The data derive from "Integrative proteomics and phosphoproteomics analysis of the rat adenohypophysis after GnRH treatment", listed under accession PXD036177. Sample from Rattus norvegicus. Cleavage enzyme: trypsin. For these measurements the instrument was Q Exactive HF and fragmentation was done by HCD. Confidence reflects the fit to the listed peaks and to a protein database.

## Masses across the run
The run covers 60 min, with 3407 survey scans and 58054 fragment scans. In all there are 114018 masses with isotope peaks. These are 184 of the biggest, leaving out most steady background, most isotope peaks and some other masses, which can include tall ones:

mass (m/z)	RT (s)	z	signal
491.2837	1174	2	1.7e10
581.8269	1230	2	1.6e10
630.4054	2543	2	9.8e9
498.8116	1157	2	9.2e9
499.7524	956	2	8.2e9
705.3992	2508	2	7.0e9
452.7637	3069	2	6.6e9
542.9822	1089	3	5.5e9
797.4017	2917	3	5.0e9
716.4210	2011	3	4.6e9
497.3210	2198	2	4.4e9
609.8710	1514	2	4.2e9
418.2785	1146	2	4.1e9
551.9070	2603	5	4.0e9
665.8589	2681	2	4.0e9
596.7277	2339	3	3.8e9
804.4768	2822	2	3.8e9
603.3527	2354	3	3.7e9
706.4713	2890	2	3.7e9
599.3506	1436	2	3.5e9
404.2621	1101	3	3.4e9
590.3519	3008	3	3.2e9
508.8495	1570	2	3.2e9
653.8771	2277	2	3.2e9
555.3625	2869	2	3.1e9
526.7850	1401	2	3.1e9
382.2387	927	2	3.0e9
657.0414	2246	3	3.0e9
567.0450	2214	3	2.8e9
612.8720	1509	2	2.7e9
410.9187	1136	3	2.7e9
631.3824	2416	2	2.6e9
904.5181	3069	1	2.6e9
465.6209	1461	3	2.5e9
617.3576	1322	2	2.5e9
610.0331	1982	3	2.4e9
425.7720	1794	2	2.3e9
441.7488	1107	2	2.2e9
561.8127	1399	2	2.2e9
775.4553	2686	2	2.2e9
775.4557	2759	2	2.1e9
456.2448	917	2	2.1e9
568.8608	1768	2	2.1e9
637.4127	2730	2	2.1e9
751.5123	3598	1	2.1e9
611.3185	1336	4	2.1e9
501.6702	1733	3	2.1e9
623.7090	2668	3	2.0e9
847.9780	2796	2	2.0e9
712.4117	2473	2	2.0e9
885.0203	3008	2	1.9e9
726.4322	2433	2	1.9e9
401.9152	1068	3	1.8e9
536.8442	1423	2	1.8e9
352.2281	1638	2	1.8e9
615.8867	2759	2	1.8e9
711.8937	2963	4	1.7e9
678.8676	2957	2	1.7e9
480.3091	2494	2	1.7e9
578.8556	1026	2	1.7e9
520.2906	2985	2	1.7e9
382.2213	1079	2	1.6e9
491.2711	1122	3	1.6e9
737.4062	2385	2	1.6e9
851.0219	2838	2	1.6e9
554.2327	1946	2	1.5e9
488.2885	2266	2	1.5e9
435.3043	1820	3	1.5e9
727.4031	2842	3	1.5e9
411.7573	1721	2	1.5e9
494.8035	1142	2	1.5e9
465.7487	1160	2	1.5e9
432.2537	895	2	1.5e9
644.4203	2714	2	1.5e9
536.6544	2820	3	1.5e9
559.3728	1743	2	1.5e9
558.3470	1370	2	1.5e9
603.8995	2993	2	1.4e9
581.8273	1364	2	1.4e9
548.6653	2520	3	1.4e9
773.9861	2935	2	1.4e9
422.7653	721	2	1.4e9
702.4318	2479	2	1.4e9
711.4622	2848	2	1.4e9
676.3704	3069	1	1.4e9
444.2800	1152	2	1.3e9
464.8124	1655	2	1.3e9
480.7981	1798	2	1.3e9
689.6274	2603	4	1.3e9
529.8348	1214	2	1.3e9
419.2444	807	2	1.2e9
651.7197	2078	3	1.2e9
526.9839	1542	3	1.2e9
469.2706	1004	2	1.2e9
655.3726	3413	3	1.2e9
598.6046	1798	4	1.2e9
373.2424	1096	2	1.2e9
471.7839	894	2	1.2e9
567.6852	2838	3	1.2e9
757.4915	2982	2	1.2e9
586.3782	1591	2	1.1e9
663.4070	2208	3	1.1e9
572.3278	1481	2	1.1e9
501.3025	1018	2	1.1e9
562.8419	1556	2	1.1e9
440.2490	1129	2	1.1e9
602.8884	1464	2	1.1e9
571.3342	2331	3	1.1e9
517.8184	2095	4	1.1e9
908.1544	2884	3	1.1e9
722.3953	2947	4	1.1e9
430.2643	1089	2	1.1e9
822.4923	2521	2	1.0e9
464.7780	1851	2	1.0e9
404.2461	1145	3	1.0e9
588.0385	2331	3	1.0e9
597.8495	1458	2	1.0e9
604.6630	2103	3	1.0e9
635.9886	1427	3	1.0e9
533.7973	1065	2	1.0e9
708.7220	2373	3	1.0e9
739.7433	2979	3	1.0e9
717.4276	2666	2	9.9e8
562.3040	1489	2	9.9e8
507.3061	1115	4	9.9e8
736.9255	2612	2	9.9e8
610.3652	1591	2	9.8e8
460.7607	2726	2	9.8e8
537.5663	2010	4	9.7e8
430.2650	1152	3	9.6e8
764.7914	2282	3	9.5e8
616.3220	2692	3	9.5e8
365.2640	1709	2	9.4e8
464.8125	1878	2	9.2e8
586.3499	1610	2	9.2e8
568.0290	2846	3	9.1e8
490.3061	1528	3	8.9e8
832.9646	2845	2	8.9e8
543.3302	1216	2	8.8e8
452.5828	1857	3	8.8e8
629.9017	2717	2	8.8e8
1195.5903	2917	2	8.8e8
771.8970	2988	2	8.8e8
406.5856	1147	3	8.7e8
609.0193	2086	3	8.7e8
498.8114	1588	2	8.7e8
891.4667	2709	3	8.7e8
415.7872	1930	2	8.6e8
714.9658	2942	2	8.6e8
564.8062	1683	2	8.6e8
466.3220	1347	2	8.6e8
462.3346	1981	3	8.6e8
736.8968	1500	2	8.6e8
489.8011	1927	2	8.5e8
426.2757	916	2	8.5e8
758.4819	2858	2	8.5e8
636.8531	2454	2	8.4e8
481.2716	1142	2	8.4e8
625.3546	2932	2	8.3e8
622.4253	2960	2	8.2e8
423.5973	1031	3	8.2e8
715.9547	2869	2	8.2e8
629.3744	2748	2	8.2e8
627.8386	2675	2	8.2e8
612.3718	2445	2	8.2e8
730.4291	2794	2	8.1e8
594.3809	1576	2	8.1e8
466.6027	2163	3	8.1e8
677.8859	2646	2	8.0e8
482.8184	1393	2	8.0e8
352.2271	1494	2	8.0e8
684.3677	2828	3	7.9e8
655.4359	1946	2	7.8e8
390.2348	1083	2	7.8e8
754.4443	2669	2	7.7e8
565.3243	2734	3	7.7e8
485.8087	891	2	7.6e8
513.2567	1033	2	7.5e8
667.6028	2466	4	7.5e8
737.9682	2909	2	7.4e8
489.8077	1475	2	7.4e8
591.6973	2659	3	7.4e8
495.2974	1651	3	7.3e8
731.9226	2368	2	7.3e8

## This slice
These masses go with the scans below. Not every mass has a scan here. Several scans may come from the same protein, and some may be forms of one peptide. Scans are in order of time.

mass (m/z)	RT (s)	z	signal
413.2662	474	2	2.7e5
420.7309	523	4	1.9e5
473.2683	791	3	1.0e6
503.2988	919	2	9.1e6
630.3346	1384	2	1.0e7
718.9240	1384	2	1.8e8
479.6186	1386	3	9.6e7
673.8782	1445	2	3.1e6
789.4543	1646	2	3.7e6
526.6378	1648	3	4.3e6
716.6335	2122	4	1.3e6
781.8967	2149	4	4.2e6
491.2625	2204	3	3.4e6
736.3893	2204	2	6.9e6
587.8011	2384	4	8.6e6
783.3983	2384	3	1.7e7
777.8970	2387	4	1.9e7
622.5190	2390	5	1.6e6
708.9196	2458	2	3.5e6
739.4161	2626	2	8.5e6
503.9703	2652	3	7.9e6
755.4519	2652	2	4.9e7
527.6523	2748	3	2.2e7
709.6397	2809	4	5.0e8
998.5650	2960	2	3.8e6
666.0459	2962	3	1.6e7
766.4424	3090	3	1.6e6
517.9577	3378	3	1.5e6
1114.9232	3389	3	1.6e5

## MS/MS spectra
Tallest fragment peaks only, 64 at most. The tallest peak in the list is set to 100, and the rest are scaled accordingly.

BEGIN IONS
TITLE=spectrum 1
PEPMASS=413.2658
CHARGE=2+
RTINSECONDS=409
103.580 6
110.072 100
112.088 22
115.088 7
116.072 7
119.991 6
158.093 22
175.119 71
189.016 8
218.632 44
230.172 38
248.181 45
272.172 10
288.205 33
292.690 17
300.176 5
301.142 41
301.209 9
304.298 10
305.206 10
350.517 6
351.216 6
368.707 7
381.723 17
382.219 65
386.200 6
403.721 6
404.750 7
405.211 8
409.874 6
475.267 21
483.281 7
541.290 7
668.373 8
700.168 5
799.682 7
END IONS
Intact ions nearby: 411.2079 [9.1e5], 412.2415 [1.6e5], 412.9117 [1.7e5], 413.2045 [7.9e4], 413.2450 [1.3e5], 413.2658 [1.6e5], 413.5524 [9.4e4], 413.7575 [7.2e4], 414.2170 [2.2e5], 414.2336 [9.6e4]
Putative peptide: none found

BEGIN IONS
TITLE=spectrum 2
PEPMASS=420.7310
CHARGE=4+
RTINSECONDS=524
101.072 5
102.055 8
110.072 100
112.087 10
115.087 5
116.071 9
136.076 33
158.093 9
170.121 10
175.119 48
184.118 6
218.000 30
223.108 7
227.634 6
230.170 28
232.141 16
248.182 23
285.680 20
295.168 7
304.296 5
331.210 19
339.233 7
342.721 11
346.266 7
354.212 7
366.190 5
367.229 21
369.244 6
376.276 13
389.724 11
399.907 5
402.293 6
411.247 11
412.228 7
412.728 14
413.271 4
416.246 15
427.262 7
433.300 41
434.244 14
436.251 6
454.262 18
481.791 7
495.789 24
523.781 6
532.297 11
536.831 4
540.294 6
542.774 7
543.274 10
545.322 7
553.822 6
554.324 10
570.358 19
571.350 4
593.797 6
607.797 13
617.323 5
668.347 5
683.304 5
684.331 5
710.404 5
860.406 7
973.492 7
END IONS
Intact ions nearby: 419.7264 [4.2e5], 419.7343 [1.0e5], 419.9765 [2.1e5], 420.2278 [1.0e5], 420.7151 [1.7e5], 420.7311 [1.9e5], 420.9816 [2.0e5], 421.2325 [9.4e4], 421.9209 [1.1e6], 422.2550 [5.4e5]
Putative peptide: [TMT6plex]-HSYNELHHGK[TMT6plex] - 99%
From: RIKEN cDNA 4933427D14 gene like (4933427D14Rikl, A0ABK0M017)
What each peak is: y1 +K[TMT6plex] at 376.276, y2 +G at 433.300, y3 +H at 570.358, y3^2 at 285.680, y4^2 +H at 354.212, y7^2 +NEL at 532.297, b1 +[TMT6plex]-H at 367.229, b1^2 at 184.118, b2 +S at 454.262, b2^2 at 227.634, b3 +Y at 617.323, b4^2 +N at 366.190, b5 +E at 860.406, b6 +L at 973.492, y7-NH3^2 at 523.781, b2-H2O at 436.251, a1 at 339.233, immonium E at 102.055, immonium H at 110.072, immonium Y at 136.076, cleaved tag at 230.170

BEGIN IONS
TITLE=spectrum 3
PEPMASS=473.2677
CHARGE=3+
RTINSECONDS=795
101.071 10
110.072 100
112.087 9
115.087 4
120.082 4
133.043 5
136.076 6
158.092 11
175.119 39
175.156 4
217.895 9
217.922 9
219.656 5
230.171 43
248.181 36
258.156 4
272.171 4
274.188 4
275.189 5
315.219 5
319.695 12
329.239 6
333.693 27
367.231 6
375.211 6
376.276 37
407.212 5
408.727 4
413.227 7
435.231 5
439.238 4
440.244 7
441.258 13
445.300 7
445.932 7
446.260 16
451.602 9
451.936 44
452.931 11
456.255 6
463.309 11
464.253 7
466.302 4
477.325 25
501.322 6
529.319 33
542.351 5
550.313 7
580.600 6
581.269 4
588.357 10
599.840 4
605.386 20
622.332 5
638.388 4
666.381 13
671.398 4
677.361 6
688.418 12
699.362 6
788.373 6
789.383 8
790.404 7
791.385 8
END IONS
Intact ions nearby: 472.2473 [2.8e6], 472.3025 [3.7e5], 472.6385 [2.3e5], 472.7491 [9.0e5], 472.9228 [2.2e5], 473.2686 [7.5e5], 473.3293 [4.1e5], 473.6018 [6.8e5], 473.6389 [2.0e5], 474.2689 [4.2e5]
Putative peptide: [TMT6plex]-IGEHM[Oxidation]QTK[TMT6plex] - 95%
From: Bromodomain containing 1 (Brd1, D3ZUW8)
What each peak is: y1 +K[TMT6plex] at 376.276, y2 +T at 477.325, y3 +Q at 605.386, b3 +[TMT6plex]-IGE at 529.319, b4 +H at 666.381, b4^2 at 333.693, b5^2 +M[Oxidation] at 407.212, y3-NH3 at 588.357, y4-CH4SO at 688.418, a3 at 501.322, a4 at 638.388, prec-CH4SO^3 at 451.936, immonium Q at 101.071, immonium H at 110.072, cleaved tag at 230.171

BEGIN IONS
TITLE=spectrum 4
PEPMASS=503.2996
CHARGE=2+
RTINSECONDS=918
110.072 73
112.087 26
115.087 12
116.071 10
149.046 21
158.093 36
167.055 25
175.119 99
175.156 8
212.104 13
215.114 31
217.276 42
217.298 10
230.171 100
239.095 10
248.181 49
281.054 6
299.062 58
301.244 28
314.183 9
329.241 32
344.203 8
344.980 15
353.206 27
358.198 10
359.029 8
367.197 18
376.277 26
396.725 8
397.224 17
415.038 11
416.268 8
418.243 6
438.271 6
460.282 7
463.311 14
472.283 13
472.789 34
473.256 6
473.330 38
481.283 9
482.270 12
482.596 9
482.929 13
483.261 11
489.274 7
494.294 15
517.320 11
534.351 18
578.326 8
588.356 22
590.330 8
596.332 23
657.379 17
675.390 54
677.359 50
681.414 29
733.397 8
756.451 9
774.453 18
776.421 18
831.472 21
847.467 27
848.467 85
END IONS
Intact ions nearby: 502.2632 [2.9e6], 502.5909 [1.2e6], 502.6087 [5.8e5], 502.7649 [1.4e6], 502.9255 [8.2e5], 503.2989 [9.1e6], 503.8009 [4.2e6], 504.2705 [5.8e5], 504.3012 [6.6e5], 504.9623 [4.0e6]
Putative peptide: [TMT6plex]-VSTASVGR - 99%
From: Ribosome biogenesis regulatory protein homolog (Rrs1, A1A5P2)
What each peak is: y1 +R at 175.119, y4 +SVG at 418.243, y5 +A at 489.274, y6 +T at 590.330, y7 +S at 677.359, b1 +[TMT6plex]-V at 329.241, b2 +S at 416.268, b3 +T at 517.320, b4 +A at 588.356, b5 +S at 675.390, b6 +V at 774.453, b7 +G at 831.472, y1-NH3 at 158.093, y2-NH3 at 215.114, y3-NH3 at 314.183, b5-H2O at 657.379, b6-H2O at 756.451, a1 at 301.244, prec-H2O^2 at 494.294, immonium R-NH3 at 112.087, cleaved tag at 230.171

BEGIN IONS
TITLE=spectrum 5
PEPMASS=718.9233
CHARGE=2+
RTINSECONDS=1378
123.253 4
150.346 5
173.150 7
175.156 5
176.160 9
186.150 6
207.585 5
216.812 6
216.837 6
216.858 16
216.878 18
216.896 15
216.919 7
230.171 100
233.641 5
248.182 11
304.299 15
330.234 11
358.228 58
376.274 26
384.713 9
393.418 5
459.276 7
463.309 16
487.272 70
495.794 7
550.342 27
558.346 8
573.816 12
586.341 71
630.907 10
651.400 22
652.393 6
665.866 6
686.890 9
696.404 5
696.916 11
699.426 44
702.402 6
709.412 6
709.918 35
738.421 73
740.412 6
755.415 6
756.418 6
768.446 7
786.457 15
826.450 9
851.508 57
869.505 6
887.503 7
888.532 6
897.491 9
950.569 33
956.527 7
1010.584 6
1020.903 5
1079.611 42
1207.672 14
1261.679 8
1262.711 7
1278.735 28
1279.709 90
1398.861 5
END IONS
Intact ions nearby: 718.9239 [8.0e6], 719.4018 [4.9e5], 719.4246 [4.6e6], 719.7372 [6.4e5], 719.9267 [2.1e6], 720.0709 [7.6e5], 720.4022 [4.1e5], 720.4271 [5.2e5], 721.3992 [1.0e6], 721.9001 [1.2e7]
Putative peptide: [TMT6plex]-QEVISTSSK[TMT6plex] - 99%
From: Small ribosomal subunit protein RACK1 (Rack1, P63245)
What each peak is: y1 +K[TMT6plex] at 376.274, y2 +S at 463.309, y3 +S at 550.342, y5 +ST at 738.421, y6 +I at 851.508, y7 +V at 950.569, y8 +E at 1079.611, b1 +[TMT6plex]-Q at 358.228, b2 +E at 487.272, b3 +V at 586.341, b4 +I at 699.426, b5 +S at 786.457, b6 +T at 887.503, b5-H2O at 768.446, b6-H2O at 869.505, b7-H2O at 956.527, a1 at 330.234, a2 at 459.276, a3 at 558.346, prec-H2O^2 at 709.918, cleaved tag at 230.171

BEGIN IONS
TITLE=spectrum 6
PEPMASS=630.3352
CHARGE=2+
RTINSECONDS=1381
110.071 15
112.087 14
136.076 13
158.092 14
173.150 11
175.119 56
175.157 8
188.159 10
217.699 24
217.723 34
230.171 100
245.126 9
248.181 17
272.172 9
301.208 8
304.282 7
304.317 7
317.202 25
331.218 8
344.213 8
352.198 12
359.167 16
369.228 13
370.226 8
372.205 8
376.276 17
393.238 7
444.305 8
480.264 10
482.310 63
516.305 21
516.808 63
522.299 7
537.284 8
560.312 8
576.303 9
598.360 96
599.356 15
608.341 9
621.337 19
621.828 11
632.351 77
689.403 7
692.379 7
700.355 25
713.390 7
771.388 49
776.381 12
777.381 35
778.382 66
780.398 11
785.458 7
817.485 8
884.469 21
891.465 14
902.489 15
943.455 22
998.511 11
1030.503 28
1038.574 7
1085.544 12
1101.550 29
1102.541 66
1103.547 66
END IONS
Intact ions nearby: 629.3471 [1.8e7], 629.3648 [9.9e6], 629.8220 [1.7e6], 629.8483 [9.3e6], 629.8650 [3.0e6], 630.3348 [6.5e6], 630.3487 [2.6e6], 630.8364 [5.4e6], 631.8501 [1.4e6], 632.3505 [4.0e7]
Putative peptide: [TMT6plex]-SYGYAINSR - 99%
From: Multiple inositol polyphosphate phosphatase 1 (Minpp1, O35217)
What each peak is: y1 +R at 175.119, y5 at 560.312, y7 +GY at 780.398, y8 +Y at 943.455, b1 +[TMT6plex]-S at 317.202, b2 +Y at 480.264, b3 +G at 537.284, b4 +Y at 700.355, b5 +A at 771.388, b6 +I at 884.469, b7 +N at 998.511, b8 +S at 1085.544, y1-NH3 at 158.092, y2-NH3 at 245.126, y3-NH3 at 359.167, prec-H2O^2 at 621.337, prec-NH3^2 at 621.828, immonium R-NH3 at 112.087, immonium Y at 136.076, cleaved tag at 230.171

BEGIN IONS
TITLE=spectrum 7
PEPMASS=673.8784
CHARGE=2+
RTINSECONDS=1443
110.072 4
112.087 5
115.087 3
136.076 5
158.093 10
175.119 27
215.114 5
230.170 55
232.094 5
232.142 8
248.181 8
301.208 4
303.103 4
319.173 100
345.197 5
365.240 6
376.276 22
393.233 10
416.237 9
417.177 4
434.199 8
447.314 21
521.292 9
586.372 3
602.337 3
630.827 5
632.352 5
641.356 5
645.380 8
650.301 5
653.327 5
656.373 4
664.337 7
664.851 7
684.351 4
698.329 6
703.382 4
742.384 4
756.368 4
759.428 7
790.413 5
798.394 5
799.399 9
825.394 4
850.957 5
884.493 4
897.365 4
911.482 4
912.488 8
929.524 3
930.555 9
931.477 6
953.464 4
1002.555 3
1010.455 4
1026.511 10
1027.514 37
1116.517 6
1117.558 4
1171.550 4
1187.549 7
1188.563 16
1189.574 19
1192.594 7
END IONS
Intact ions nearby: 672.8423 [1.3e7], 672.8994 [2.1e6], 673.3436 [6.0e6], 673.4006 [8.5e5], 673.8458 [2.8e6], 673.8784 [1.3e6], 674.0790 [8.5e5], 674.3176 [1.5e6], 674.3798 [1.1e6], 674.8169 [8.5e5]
Putative peptide: [TMT6plex]-DSTVASPVSVR - 90%
From: RNA binding motif protein 28 (Rbm28, D4A5K7)
What each peak is: y1 +R at 175.119, y10 at 1002.555, b1 +[TMT6plex]-D at 345.197, b4 +STV at 632.352, b5 +A at 703.382, b6 +S at 790.413, y1-NH3 at 158.093, immonium R-NH3 at 112.087, cleaved tag at 230.170

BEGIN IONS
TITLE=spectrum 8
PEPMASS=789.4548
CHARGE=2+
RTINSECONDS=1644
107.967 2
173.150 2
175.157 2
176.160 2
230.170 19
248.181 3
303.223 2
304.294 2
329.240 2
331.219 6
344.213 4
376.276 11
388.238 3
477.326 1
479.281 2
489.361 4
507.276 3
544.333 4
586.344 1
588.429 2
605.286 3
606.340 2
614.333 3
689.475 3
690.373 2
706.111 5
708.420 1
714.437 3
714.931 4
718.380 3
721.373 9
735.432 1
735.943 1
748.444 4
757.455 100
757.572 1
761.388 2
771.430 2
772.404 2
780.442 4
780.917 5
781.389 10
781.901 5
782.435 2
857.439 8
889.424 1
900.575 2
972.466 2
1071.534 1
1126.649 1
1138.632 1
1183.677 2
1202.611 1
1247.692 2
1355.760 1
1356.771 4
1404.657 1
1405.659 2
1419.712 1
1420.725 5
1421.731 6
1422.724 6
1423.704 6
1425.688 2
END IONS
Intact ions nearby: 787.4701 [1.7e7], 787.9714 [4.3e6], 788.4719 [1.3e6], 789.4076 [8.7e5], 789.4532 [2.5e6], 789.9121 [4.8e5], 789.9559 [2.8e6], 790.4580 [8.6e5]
Putative peptide: [TMT6plex]-TGPEM[Oxidation]QTVLK[TMT6plex] - 99%
From: Multiple inositol polyphosphate phosphatase 1 (Minpp1, O35217)
What each peak is: y1 +K[TMT6plex] at 376.276, y2 +L at 489.361, y3 +V at 588.429, y4 +T at 689.475, y9 at 1247.692, b1 +[TMT6plex]-T at 331.219, b2 +G at 388.238, b4 +PE at 614.333, b6 +M[Oxidation]Q at 889.424, b9 +TVL at 1202.611, y6-CH4SO at 900.575, b7-H2O at 972.466, b8-H2O at 1071.534, b9-CH4SO at 1138.632, a1 at 303.223, a4 at 586.344, prec-CH4SO^2 at 757.455, prec-H2O^2 at 780.442, cleaved tag at 230.170

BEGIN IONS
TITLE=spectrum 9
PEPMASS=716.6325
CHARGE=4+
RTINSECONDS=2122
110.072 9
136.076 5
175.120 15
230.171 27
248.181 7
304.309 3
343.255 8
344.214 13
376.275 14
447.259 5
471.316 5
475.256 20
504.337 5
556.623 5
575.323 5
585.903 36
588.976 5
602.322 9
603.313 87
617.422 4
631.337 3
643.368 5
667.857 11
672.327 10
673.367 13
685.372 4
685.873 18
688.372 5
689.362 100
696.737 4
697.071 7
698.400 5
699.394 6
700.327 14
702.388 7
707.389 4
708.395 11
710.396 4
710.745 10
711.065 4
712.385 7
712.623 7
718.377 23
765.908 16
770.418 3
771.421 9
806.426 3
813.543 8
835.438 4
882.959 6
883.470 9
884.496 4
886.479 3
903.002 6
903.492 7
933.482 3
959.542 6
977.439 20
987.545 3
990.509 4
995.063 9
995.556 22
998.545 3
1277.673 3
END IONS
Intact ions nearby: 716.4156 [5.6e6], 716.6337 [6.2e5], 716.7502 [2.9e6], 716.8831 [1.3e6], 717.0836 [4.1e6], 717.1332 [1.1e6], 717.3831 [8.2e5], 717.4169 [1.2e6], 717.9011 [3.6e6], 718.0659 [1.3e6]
Putative peptide: [TMT6plex]-LQGDQINTPHN[Deamidated]VLVEYQQRPQR - 85% / [TMT6plex]-LQGDQINTPHNVLVEYQQRPQ[Deamidated]R - 5%
Same sequence; the site is what is uncertain.
From: Uridine phosphorylase (Upp1, Q499V1)
What each peak is, assuming the first: y1 +R at 175.120, y9^2 at 602.322, y11^2 +VL at 708.395, y12^2 +N[Deamidated] at 765.908, y13^3 +H at 556.623, y14^2 +P at 882.959, y14^3 at 588.976, y15^2 +T at 933.482, y16^2 +N at 990.509, b1 +[TMT6plex]-L at 343.255, b2 +Q at 471.316, b4 +GD at 643.368, b5 +Q at 771.421, b6 +I at 884.496, b7 +N at 998.545, y11-H2O^2 at 699.394, prec-NH3^4 at 712.385, immonium H at 110.072, immonium Y at 136.076, cleaved tag at 230.171

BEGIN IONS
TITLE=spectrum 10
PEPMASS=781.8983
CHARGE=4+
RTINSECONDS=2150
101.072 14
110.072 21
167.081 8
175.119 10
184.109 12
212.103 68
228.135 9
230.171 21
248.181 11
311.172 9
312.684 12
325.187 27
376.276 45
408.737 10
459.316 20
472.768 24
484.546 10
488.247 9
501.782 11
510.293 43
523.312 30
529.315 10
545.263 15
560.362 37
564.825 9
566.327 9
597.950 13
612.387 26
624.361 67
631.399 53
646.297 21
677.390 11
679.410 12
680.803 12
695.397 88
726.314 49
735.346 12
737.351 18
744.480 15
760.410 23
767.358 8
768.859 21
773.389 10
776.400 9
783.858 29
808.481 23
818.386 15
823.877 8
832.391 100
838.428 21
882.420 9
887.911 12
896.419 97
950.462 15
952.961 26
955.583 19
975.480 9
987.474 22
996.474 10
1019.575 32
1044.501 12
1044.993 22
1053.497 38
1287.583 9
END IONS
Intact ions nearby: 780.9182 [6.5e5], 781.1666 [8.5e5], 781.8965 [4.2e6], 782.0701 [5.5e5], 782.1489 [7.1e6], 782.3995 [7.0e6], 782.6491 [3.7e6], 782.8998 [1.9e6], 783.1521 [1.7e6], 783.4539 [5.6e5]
Putative peptide: [TMT6plex]-DLENHHNSDC[Carbamidomethyl]LVQLSNPNIATM[Oxidation]K[TMT6plex] - 99%
From: Uridine phosphorylase (Upp1, Q499V1)
What each peak is: y1 +K[TMT6plex] at 376.276, y2 +M[Oxidation] at 523.312, y3 +T at 624.361, y3^2 at 312.684, y4 +A at 695.397, y5 +I at 808.481, y7 +PN at 1019.575, y7^2 at 510.293, b5 at 838.428, b6 +H at 975.480, b6^2 at 488.247, b7^2 +N at 545.263, b9^2 +SD at 646.297, b10^2 +C[Carbamidomethyl] at 726.314, b10^3 at 484.546, b12^2 +LV at 832.391, b13^2 +Q at 896.419, b13^3 at 597.950, b14^2 +L at 952.961, b15^2 +S at 996.474, b16^2 +N at 1053.497, y2-CH4SO at 459.316, y3-CH4SO at 560.362, y4-CH4SO at 631.399, y4-H2O at 677.390, y5-CH4SO at 744.480, y7-CH4SO at 955.583, y7-NH3^2 at 501.782, b12-NH3^2 at 823.877, b13-NH3^2 at 887.911, b15-H2O^2 at 987.474, b16-H2O^2 at 1044.501, b16-NH3^2 at 1044.993, internal NP-CO at 184.109, internal NP at 212.103, internal VQ at 228.135, internal PNI at 325.187, immonium Q at 101.072, immonium H at 110.072, cleaved tag at 230.171

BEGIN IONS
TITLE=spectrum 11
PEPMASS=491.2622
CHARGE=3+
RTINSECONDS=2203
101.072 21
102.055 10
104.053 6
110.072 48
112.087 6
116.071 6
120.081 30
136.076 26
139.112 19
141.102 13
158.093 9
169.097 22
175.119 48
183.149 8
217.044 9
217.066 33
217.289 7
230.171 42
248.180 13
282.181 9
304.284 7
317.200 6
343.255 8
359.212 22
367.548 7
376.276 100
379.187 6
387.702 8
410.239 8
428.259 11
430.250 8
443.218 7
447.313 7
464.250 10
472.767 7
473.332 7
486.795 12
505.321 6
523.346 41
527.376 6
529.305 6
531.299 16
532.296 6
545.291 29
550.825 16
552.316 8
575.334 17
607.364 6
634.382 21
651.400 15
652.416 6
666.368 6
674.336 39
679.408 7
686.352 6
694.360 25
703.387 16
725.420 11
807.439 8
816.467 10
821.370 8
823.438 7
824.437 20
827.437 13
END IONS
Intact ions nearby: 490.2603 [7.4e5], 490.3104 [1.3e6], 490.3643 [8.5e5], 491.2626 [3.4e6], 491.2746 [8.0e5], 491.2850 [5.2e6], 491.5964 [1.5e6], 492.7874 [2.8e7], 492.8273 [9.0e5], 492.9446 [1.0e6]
Putative peptide: [TMT6plex]-EWEM[Oxidation]QFK[TMT6plex] - 99%
From: Membrane-associated progesterone receptor component 2 (Pgrmc2, Q5XIU9)
What each peak is: y1 +K[TMT6plex] at 376.276, y2 +F at 523.346, y3 +Q at 651.400, y5^2 +EM[Oxidation] at 464.250, b1 +[TMT6plex]-E at 359.212, b2 +W at 545.291, b3 +E at 674.336, b4 +M[Oxidation] at 821.370, y3-NH3 at 634.382, immonium Q at 101.072, immonium E at 102.055, immonium M at 104.053, immonium F at 120.081, cleaved tag at 230.171

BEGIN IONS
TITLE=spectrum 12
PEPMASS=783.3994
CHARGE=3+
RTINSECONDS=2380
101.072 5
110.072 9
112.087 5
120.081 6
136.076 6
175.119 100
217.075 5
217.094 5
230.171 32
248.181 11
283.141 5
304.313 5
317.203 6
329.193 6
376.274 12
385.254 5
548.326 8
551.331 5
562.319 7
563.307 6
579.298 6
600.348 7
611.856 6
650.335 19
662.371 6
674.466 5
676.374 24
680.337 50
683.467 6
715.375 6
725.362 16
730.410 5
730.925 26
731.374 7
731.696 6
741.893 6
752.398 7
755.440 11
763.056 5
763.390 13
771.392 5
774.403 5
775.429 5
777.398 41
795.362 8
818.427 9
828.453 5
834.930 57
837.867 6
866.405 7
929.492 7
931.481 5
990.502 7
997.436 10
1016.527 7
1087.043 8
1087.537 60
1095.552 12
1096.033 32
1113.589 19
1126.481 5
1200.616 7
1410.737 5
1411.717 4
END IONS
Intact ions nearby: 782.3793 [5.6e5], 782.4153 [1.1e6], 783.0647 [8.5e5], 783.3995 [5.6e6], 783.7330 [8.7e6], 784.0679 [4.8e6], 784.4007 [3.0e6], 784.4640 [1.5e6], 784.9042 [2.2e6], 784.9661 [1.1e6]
Putative peptide: [TMT6plex]-DFASPANSQSPSTLDSALGPR selected as M+1 - 98%
From: 5-azacytidine induced gene 1 (Predicted), isoform CRA_a (Cep131, A6HLA8)
What each peak is: y1 +R at 175.119, y3 +GP at 329.193, y6 +SAL at 600.348, y7 +D at 715.375, y8 +L at 828.453, y9 +T at 929.492, y10 +S at 1016.527, y11 +P at 1113.589, y12 +S at 1200.616, b3 +[TMT6plex]-DFA at 563.307, b4 +S at 650.335, b6 +PA at 818.427, a1 at 317.203, prec-NH3^3 at 777.398, internal PAN at 283.141, immonium Q at 101.072, immonium R-NH3 at 112.087, immonium F at 120.081, cleaved tag at 230.171

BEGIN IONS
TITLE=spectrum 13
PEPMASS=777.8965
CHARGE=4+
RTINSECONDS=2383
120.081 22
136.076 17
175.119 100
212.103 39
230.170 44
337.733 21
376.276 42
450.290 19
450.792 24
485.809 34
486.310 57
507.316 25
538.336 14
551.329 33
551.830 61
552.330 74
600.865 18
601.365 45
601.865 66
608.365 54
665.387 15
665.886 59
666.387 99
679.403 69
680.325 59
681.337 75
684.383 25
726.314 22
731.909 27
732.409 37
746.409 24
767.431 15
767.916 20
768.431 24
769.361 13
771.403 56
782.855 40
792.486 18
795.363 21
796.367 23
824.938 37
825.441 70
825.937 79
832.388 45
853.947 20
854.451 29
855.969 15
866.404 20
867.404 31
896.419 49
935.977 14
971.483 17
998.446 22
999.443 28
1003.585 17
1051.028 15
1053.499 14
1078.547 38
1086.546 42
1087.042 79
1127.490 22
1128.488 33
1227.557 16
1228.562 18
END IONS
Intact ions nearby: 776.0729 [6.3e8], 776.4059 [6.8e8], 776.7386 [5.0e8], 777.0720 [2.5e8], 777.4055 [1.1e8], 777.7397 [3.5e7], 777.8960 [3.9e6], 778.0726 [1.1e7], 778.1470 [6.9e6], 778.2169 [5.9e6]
Relative to scan 10, this peptide measures about 16.01 Da lighter. Shared peaks include scan 10's b10^2, b12^2, b13^2, b16^2 and y1. Moved by the same mass: that scan's y2 to 507.316, y3 to 608.365, y4 to 679.403, y5 to 792.486, y7 to 1003.585.
Putative peptide: [TMT6plex]-DLENHHNSDC[Carbamidomethyl]LVQLSNPNIATMK[TMT6plex] - 90%
From: Uridine phosphorylase (Upp1, Q499V1)
What each peak is: y1 +K[TMT6plex] at 376.276, y2 +M at 507.316, y3 +T at 608.365, y4 +A at 679.403, y5 +I at 792.486, y7 +PN at 1003.585, b10^2 at 726.314, b11^2 +L at 782.855, b12^2 +V at 832.388, b13^2 +Q at 896.419, b16^2 +LSN at 1053.499, cleaved tag at 230.170

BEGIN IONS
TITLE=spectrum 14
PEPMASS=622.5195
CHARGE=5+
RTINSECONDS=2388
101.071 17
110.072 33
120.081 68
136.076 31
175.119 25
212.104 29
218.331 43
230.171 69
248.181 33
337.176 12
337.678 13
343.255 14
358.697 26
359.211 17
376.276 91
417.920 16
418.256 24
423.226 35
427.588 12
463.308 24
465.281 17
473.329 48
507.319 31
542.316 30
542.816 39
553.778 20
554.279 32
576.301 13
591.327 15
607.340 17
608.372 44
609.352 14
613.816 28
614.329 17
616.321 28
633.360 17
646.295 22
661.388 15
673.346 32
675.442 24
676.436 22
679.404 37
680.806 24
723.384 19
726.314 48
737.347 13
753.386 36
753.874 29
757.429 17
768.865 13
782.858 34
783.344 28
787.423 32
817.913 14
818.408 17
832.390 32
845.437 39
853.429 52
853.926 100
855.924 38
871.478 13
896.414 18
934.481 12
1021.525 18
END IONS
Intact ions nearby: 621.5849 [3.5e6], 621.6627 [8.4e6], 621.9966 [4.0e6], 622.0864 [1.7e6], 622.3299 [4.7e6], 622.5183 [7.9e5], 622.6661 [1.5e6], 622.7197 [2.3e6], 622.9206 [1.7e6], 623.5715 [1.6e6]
Same neutral mass as scan 13, in a different charge state and at about the same time. The peaks in common include that scan's b10^2, b11^2, b12^2, b13^2, y1, y2, y3 and y4.
Putative peptide: [TMT6plex]-DLENHHNSDC[Carbamidomethyl]LVQLSNPNIATMK[TMT6plex] - 90%
From: Uridine phosphorylase (Upp1, Q499V1)
What each peak is: y1 +K[TMT6plex] at 376.276, y2 +M at 507.319, y3 +T at 608.372, y4 +A at 679.404, b9^2 at 646.295, b10^2 +C[Carbamidomethyl] at 726.314, b11^2 +L at 782.858, b12^2 +V at 832.390, b13^2 +Q at 896.414, y3-NH3 at 591.327, y4-H2O at 661.388, immonium Q at 101.071, immonium H at 110.072, cleaved tag at 230.171
Probable second peptide in the scan: [TMT6plex]-LPEM[Oxidation]AFSPDC[Carbamidomethyl]PK[TMT6plex], 3+, precursor 622.66. Ions: y2 at 473.329, y3 at 633.360, b5 at 787.423, y5 at 845.437, b7 at 1021.525

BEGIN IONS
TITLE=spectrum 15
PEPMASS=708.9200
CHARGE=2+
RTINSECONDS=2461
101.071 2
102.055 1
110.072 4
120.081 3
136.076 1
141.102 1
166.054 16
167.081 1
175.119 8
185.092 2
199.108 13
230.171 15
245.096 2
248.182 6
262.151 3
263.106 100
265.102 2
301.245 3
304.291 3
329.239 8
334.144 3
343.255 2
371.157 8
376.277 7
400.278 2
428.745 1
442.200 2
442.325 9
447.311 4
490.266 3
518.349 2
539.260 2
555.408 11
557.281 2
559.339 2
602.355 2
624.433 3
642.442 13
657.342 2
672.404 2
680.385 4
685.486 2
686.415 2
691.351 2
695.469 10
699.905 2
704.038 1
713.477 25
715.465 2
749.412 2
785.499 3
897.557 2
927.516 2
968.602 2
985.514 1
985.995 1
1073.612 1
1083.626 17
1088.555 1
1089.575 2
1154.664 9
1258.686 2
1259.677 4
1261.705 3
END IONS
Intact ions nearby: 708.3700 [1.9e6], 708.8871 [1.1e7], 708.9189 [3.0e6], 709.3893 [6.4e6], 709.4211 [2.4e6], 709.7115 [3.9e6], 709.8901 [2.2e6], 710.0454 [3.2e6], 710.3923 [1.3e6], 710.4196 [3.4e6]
Putative peptide: [TMT6plex]-SELLLVTQER - 65%
From: MORC family CW-type zinc finger 3 (Morc3, A0A096MIX0), if the peptide is right
What each peak is: y1 +R at 175.119, b3 +[TMT6plex]-SEL at 559.339, b4 +L at 672.404, b5 +L at 785.499, prec-H2O^2 at 699.905, immonium Q at 101.071, immonium E at 102.055, cleaved tag at 230.171

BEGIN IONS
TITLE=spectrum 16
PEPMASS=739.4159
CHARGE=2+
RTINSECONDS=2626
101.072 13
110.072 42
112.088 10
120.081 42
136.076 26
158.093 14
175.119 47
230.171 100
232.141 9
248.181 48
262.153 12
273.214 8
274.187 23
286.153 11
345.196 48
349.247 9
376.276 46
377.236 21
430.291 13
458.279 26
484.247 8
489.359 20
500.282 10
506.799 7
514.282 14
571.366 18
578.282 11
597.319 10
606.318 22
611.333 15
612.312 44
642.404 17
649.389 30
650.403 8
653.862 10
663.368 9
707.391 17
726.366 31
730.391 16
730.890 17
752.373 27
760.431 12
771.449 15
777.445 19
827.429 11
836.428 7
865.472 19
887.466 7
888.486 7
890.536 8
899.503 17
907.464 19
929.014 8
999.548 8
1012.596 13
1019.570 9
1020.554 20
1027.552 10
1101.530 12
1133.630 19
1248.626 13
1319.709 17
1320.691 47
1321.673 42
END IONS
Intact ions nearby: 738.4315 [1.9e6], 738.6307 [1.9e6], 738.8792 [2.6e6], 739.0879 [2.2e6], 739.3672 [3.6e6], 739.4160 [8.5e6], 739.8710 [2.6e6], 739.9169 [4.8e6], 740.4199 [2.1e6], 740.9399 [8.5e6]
Putative peptide: [TMT6plex]-DLLAEQLYAGR - 99%
From: Protein THEM6 (Them6, Q5XIE1)
What each peak is: y1 +R at 175.119, y2 +G at 232.141, y6 at 707.391, y7 +E at 836.428, y8 +A at 907.464, y9 +L at 1020.554, y10 +L at 1133.630, b1 +[TMT6plex]-D at 345.196, b2 +L at 458.279, b3 +L at 571.366, b4 +A at 642.404, b5 +E at 771.449, b6 +Q at 899.503, b7 +L at 1012.596, y1-NH3 at 158.093, y3-NH3 at 286.153, a2 at 430.291, prec-NH3^2 at 730.890, immonium Q at 101.072, immonium R-NH3 at 112.088, immonium Y at 136.076, cleaved tag at 230.171

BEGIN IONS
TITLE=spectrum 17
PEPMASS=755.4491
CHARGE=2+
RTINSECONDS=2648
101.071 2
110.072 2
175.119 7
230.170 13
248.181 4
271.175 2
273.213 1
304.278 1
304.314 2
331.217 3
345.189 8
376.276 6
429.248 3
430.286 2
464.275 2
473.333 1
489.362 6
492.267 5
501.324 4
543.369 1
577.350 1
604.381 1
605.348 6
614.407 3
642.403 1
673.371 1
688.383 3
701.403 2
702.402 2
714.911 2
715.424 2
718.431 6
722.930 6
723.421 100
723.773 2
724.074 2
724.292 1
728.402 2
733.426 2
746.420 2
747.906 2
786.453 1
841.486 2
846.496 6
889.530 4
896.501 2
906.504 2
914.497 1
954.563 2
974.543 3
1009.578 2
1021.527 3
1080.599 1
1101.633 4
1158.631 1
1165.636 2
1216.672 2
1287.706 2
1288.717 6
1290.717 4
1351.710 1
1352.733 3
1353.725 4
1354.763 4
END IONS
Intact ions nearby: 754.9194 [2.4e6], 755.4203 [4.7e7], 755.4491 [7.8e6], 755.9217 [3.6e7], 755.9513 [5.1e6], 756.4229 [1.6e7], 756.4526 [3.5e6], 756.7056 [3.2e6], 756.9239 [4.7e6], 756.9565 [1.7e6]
Putative peptide: [TMT6plex]-TVALYEDLK[TMT6plex] - 90%
From: Multiple inositol polyphosphate phosphatase 1 (Minpp1, O35217)
What each peak is: y1 +K[TMT6plex] at 376.276, y2 +L at 489.362, y3 +D at 604.381, y4 +E at 733.426, y5 +Y at 896.501, y6 +L at 1009.578, y7 +A at 1080.599, b1 +[TMT6plex]-T at 331.217, b2 +V at 430.286, b3 +A at 501.324, b4 +L at 614.407, b6 +YE at 906.504, b7 +D at 1021.527, y4-H2O at 715.424, a3 at 473.333, cleaved tag at 230.170
Probable second peptide in the scan: [TMT6plex]-DFLLQQTM[Oxidation]LR, 2+, precursor 755.42. Ions: y1 at 175.119, b2 at 492.267, b3 at 605.348, b4 at 718.431, b5 at 846.496, b6 at 974.543, y9 at 1165.636

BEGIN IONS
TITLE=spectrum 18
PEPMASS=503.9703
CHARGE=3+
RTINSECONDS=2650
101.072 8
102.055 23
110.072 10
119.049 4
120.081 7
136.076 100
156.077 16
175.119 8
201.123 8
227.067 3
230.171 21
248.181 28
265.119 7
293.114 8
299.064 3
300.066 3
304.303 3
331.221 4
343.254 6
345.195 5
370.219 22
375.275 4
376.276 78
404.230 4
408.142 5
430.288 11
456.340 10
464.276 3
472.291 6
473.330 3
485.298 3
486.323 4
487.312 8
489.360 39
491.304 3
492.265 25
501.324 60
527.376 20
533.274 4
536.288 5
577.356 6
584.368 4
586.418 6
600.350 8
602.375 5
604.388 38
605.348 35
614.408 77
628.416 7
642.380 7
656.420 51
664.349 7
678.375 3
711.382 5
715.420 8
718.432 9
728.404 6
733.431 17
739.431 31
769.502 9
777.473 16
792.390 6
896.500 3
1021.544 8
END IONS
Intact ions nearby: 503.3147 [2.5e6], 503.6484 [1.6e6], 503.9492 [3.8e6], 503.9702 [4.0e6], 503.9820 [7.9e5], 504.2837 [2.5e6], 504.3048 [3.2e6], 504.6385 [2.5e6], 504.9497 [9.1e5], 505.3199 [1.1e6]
Same neutral mass as scan 17, in a different charge state and at about the same time. Recurring here: scan 17's b3, b4, b7, y1, y2, y3, y4 and y5.
Putative peptide: [TMT6plex]-TVALYEDLK[TMT6plex] - 99%
From: Multiple inositol polyphosphate phosphatase 1 (Minpp1, O35217)
What each peak is: y1 +K[TMT6plex] at 376.276, y2 +L at 489.360, y3 +D at 604.388, y4 +E at 733.431, y5 +Y at 896.500, b1 +[TMT6plex]-T at 331.221, b2 +V at 430.288, b3 +A at 501.324, b4 +L at 614.408, b5 +Y at 777.473, b7 +ED at 1021.544, y4-H2O at 715.420, a3 at 473.330, a4 at 586.418, internal YE-CO at 265.119, internal YE at 293.114, internal YED at 408.142, immonium E at 102.055, immonium Y at 136.076, cleaved tag at 230.171
Probable second peptide in the scan: [TMT6plex]-DFLLQQTM[Oxidation]LR, 3+, precursor 503.95. Ions: y1 at 175.119, b2 at 492.265, y4 at 536.288, b3 at 605.348, y5 at 664.349, b4 at 718.432

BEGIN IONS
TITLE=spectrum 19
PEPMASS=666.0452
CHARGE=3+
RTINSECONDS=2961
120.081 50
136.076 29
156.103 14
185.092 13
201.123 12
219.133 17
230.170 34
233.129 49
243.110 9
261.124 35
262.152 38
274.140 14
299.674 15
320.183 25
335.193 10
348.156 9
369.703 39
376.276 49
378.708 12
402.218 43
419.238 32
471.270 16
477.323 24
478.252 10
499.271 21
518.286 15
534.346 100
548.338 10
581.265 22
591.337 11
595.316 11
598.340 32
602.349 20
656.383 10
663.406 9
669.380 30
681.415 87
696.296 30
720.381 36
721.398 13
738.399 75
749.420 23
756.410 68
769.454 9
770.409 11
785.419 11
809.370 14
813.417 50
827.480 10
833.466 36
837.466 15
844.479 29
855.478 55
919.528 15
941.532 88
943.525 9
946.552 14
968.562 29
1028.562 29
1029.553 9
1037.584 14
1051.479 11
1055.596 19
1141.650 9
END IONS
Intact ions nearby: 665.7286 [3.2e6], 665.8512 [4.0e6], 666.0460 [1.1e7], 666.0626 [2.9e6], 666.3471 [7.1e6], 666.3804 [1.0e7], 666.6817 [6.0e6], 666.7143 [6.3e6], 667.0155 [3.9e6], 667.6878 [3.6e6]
Putative peptide: [TMT6plex]-GDPVASVLSPYFGTK[TMT6plex] - 99%
From: Multiple inositol polyphosphate phosphatase 1 (Minpp1, O35217)
What each peak is: y1 +K[TMT6plex] at 376.276, y2 +T at 477.323, y3 +G at 534.346, y4 +F at 681.415, y5 +Y at 844.479, y6 +P at 941.532, y6^2 at 471.270, y7 +S at 1028.562, y8 +L at 1141.650, b2 +[TMT6plex]-GD at 402.218, b3 +P at 499.271, b4 +V at 598.340, b5 +A at 669.380, b6 +S at 756.410, b7 +V at 855.478, b8 +L at 968.562, b9 +S at 1055.596, y4-H2O at 663.406, b6-H2O at 738.399, b7-H2O at 837.466, b9-H2O at 1037.584, a7 at 827.480, internal SP at 185.092, internal LS at 201.123, internal PY-CO at 233.129, internal PY at 261.124, internal SPY at 348.156, immonium F at 120.081, immonium Y at 136.076, cleaved tag at 230.170

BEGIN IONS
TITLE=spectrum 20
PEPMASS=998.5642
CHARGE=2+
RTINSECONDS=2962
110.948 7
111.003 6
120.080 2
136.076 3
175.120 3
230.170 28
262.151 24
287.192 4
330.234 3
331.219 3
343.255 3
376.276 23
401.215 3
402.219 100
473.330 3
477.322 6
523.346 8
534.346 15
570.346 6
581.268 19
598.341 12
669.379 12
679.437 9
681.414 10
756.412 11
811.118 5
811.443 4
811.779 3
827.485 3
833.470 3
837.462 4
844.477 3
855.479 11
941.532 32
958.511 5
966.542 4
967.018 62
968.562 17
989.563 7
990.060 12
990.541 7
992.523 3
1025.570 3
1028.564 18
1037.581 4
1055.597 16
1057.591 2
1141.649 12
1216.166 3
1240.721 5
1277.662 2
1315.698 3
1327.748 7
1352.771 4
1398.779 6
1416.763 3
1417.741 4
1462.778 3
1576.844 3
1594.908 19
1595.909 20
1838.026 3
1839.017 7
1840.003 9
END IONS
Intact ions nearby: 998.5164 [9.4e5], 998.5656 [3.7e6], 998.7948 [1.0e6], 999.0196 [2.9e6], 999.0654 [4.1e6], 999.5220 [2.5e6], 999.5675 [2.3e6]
The same neutral mass as scan 19, in a different charge state and at about the same time. The peaks in common include scan 19's y1, y2, y3, y4, y5, y6, y7 and y8.
Putative peptide: [TMT6plex]-GDPVASVLSPYFGTK[TMT6plex] - 99%
From: Multiple inositol polyphosphate phosphatase 1 (Minpp1, O35217)
What each peak is: y1 +K[TMT6plex] at 376.276, y2 +T at 477.322, y3 +G at 534.346, y4 +F at 681.414, y5 +Y at 844.477, y6 +P at 941.532, y7 +S at 1028.564, y8 +L at 1141.649, y9 +V at 1240.721, y10 +S at 1327.748, y11 +A at 1398.779, y13 +PV at 1594.908, b1 +[TMT6plex]-G at 287.192, b2 +D at 402.219, b4 +PV at 598.341, b5 +A at 669.379, b6 +S at 756.412, b7 +V at 855.479, b8 +L at 968.562, b9 +S at 1055.597, b12 +PYF at 1462.778, b7-H2O at 837.462, b9-H2O at 1037.581, a4 at 570.346, a7 at 827.485, prec-H2O^2 at 989.563, immonium F at 120.080, immonium Y at 136.076, cleaved tag at 230.170, prec-H2O^2 isotope at 990.060, y13 isotope at 1595.909

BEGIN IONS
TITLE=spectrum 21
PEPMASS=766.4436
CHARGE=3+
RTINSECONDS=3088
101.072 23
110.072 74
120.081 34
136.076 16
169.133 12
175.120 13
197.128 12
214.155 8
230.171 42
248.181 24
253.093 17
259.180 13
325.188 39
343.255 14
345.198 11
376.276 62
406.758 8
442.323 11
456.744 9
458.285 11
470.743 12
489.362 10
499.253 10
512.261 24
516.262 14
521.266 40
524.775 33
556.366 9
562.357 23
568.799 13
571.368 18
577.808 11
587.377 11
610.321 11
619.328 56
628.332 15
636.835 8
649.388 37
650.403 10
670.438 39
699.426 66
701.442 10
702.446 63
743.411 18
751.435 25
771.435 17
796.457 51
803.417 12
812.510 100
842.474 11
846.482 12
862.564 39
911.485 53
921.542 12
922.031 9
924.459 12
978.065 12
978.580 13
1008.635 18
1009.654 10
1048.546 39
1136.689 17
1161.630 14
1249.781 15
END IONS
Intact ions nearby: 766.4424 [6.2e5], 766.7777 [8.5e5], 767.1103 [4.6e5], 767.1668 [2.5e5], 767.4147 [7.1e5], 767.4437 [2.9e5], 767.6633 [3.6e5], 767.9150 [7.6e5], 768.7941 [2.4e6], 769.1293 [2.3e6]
Putative peptide: [TMT6plex]-DILQLPVQLHDFSWK[TMT6plex] - 99%
From: CUB domain containing protein 1 (Predicted) (Cdcp1, A6I4B4)
What each peak is: y1 +K[TMT6plex] at 376.276, y2 +W at 562.357, y3 +S at 649.388, y4 +F at 796.457, y5 +D at 911.485, y6 +H at 1048.546, y6^2 at 524.775, y7 +L at 1161.630, y10^2 +PVQ at 743.411, b1 +[TMT6plex]-D at 345.198, b2 +I at 458.285, b3 +L at 571.368, b4 +Q at 699.426, b5 +L at 812.510, b7 +PV at 1008.635, b8 +Q at 1136.689, b9 +L at 1249.781, b11^2 +HD at 751.435, y6-NH3^2 at 516.262, y8-NH3^2 at 636.835, internal PV-CO at 169.133, internal PV at 197.128, internal HD at 253.093, internal PVQ at 325.188, immonium Q at 101.072, immonium H at 110.072, immonium F at 120.081, cleaved tag at 230.171

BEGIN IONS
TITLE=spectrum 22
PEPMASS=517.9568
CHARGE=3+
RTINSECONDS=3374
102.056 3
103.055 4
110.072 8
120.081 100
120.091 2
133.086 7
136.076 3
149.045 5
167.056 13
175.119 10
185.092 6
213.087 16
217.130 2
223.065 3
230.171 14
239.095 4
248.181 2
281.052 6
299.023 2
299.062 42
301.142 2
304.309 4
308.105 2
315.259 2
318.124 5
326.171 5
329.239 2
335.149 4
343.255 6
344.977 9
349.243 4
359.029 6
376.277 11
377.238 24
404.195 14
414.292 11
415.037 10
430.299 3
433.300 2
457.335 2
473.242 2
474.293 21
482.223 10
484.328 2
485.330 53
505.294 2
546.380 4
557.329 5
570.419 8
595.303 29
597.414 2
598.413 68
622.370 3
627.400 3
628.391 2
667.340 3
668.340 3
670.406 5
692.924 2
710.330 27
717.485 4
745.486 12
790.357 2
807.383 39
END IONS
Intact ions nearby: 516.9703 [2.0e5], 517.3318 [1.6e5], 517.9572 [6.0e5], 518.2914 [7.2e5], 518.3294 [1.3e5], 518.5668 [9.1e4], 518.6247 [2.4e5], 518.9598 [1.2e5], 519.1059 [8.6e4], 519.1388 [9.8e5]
Putative peptide: [TMT6plex]-LAALFPDLFC[Carbamidomethyl]R - 99%
From: Multiple inositol polyphosphate phosphatase 1 (Minpp1, O35217)
What each peak is: y1 +R at 175.119, y2 +C[Carbamidomethyl] at 335.149, y3 +F at 482.223, y4 +L at 595.303, y5 +D at 710.330, y6 +P at 807.383, y6^2 at 404.195, b1 +[TMT6plex]-L at 343.255, b2 +A at 414.292, b3 +A at 485.330, b4 +L at 598.413, b5 +F at 745.486, y2-NH3 at 318.124, y6-NH3 at 790.357, a1 at 315.259, a3 at 457.335, a4 at 570.419, a5 at 717.485, internal PD-CO at 185.092, internal PD at 213.087, internal FC[Carbamidomethyl] at 308.105, internal PDL at 326.171, internal LFPD at 473.242, immonium F at 120.081, cleaved tag at 230.171

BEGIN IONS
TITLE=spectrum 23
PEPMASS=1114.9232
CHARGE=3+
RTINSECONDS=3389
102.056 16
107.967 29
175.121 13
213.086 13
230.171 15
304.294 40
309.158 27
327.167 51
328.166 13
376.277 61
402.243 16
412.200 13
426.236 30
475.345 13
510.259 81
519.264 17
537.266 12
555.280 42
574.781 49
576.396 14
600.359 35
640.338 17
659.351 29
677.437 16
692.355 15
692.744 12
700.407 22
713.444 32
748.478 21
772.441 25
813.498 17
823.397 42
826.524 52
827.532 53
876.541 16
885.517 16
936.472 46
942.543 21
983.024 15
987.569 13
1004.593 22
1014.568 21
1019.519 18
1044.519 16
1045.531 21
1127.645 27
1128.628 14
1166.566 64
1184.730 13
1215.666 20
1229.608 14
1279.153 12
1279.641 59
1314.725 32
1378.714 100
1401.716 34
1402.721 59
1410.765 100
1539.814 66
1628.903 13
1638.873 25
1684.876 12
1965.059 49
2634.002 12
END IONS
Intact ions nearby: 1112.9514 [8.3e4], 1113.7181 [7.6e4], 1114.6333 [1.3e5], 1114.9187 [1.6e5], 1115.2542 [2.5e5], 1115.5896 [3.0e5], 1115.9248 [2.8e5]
Putative peptide: [TMT6plex]-VM[Oxidation]SEMLTELVPTQVEPADLELLQELNR - 95%
From: Target of myb1 homolog (Chicken), isoform CRA_a (Tom1, A6JY95)
What each peak is: y1 +R at 175.121, y3 +LN at 402.243, y5 +QE at 659.351, y6 +L at 772.441, y7 +L at 885.517, y8 +E at 1014.568, y9 +L at 1127.645, y12 +PAD at 1410.765, y13 +E at 1539.814, y14 +V at 1638.873, y17 +PTQ at 1965.059, y17^2 at 983.024, b4 at 692.355, b5 +M at 823.397, b6 +L at 936.472, b8 +TE at 1166.566, b9 +L at 1279.641, b10 +V at 1378.714, b7-H2O at 1019.519, b10-CH4SO at 1314.725, internal PTQ-H2O at 309.158, internal PTQ at 327.167, internal VPTQ at 426.236, internal PTQVE at 555.280, immonium E at 102.056, cleaved tag at 230.171

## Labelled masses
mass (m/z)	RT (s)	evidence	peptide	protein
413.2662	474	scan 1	not assigned	-
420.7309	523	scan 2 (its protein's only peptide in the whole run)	[TMT6plex]-HSYNELHHGK[TMT6plex]	RIKEN cDNA 4933427D14 gene like (A0ABK0M017) (rests on one peptide)
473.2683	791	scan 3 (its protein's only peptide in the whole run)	[TMT6plex]-IGEHM[Oxidation]QTK[TMT6plex]	Brd1 (rests on one peptide)
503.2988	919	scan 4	[TMT6plex]-VSTASVGR	Rrs1
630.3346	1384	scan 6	[TMT6plex]-SYGYAINSR	Minpp1
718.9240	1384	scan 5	[TMT6plex]-QEVISTSSK[TMT6plex]	Rack1
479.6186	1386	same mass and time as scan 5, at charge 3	[TMT6plex]-QEVISTSSK[TMT6plex]	Rack1
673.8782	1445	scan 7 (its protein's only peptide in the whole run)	[TMT6plex]-DSTVASPVSVR	Rbm28 (rests on one peptide)
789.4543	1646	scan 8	[TMT6plex]-TGPEM[Oxidation]QTVLK[TMT6plex]	Minpp1
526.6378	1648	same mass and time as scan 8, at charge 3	[TMT6plex]-TGPEM[Oxidation]QTVLK[TMT6plex]	Minpp1
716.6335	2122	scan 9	[TMT6plex]-LQGDQINTPHN[Deamidated]VLVEYQQRPQR (site uncertain)	Upp1
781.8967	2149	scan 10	[TMT6plex]-DLENHHNSDC[Carbamidomethyl]LVQLSNPNIATM[Oxidation]K[TMT6plex]	Upp1
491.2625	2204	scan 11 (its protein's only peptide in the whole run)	[TMT6plex]-EWEM[Oxidation]QFK[TMT6plex]	Pgrmc2 (rests on one peptide)
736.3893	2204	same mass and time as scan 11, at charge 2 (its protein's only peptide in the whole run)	[TMT6plex]-EWEM[Oxidation]QFK[TMT6plex]	Pgrmc2 (rests on one peptide)
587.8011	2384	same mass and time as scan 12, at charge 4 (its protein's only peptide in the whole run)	[TMT6plex]-DFASPANSQSPSTLDSALGPR selected as M+1	Cep131 (rests on one peptide)
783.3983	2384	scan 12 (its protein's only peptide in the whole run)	[TMT6plex]-DFASPANSQSPSTLDSALGPR selected as M+1	Cep131 (rests on one peptide)
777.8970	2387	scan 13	[TMT6plex]-DLENHHNSDC[Carbamidomethyl]LVQLSNPNIATMK[TMT6plex]	Upp1
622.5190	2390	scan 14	[TMT6plex]-DLENHHNSDC[Carbamidomethyl]LVQLSNPNIATMK[TMT6plex]	Upp1
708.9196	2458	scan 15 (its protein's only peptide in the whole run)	[TMT6plex]-SELLLVTQER (uncertain)	Morc3, if the peptide is right (rests on one peptide)
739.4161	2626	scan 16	[TMT6plex]-DLLAEQLYAGR	Them6
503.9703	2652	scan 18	[TMT6plex]-TVALYEDLK[TMT6plex]	Minpp1
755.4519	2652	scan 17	[TMT6plex]-TVALYEDLK[TMT6plex]	Minpp1
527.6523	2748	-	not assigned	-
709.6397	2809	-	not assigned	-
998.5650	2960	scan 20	[TMT6plex]-GDPVASVLSPYFGTK[TMT6plex]	Minpp1
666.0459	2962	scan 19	[TMT6plex]-GDPVASVLSPYFGTK[TMT6plex]	Minpp1
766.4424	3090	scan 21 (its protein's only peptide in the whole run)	[TMT6plex]-DILQLPVQLHDFSWK[TMT6plex]	Cdcp1 (rests on one peptide)
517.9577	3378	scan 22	[TMT6plex]-LAALFPDLFC[Carbamidomethyl]R	Minpp1
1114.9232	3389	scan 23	[TMT6plex]-VM[Oxidation]SEMLTELVPTQVEPADLELLQELNR	Tom1

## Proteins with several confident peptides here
- Scans 6, 8, 17, 18, 19, 20 and 22: 5 peptides of Multiple inositol polyphosphate phosphatase 1 (Minpp1, O35217). These scans cover residues 36-50, 155-165, 248-257, 320-328 and 445-453 of its 481 residues.
- Scans 9, 10, 13 and 14: 2 peptides of Uridine phosphorylase (Upp1, Q499V1). These scans cover residues 10-32 and 278-299 of its 312 residues.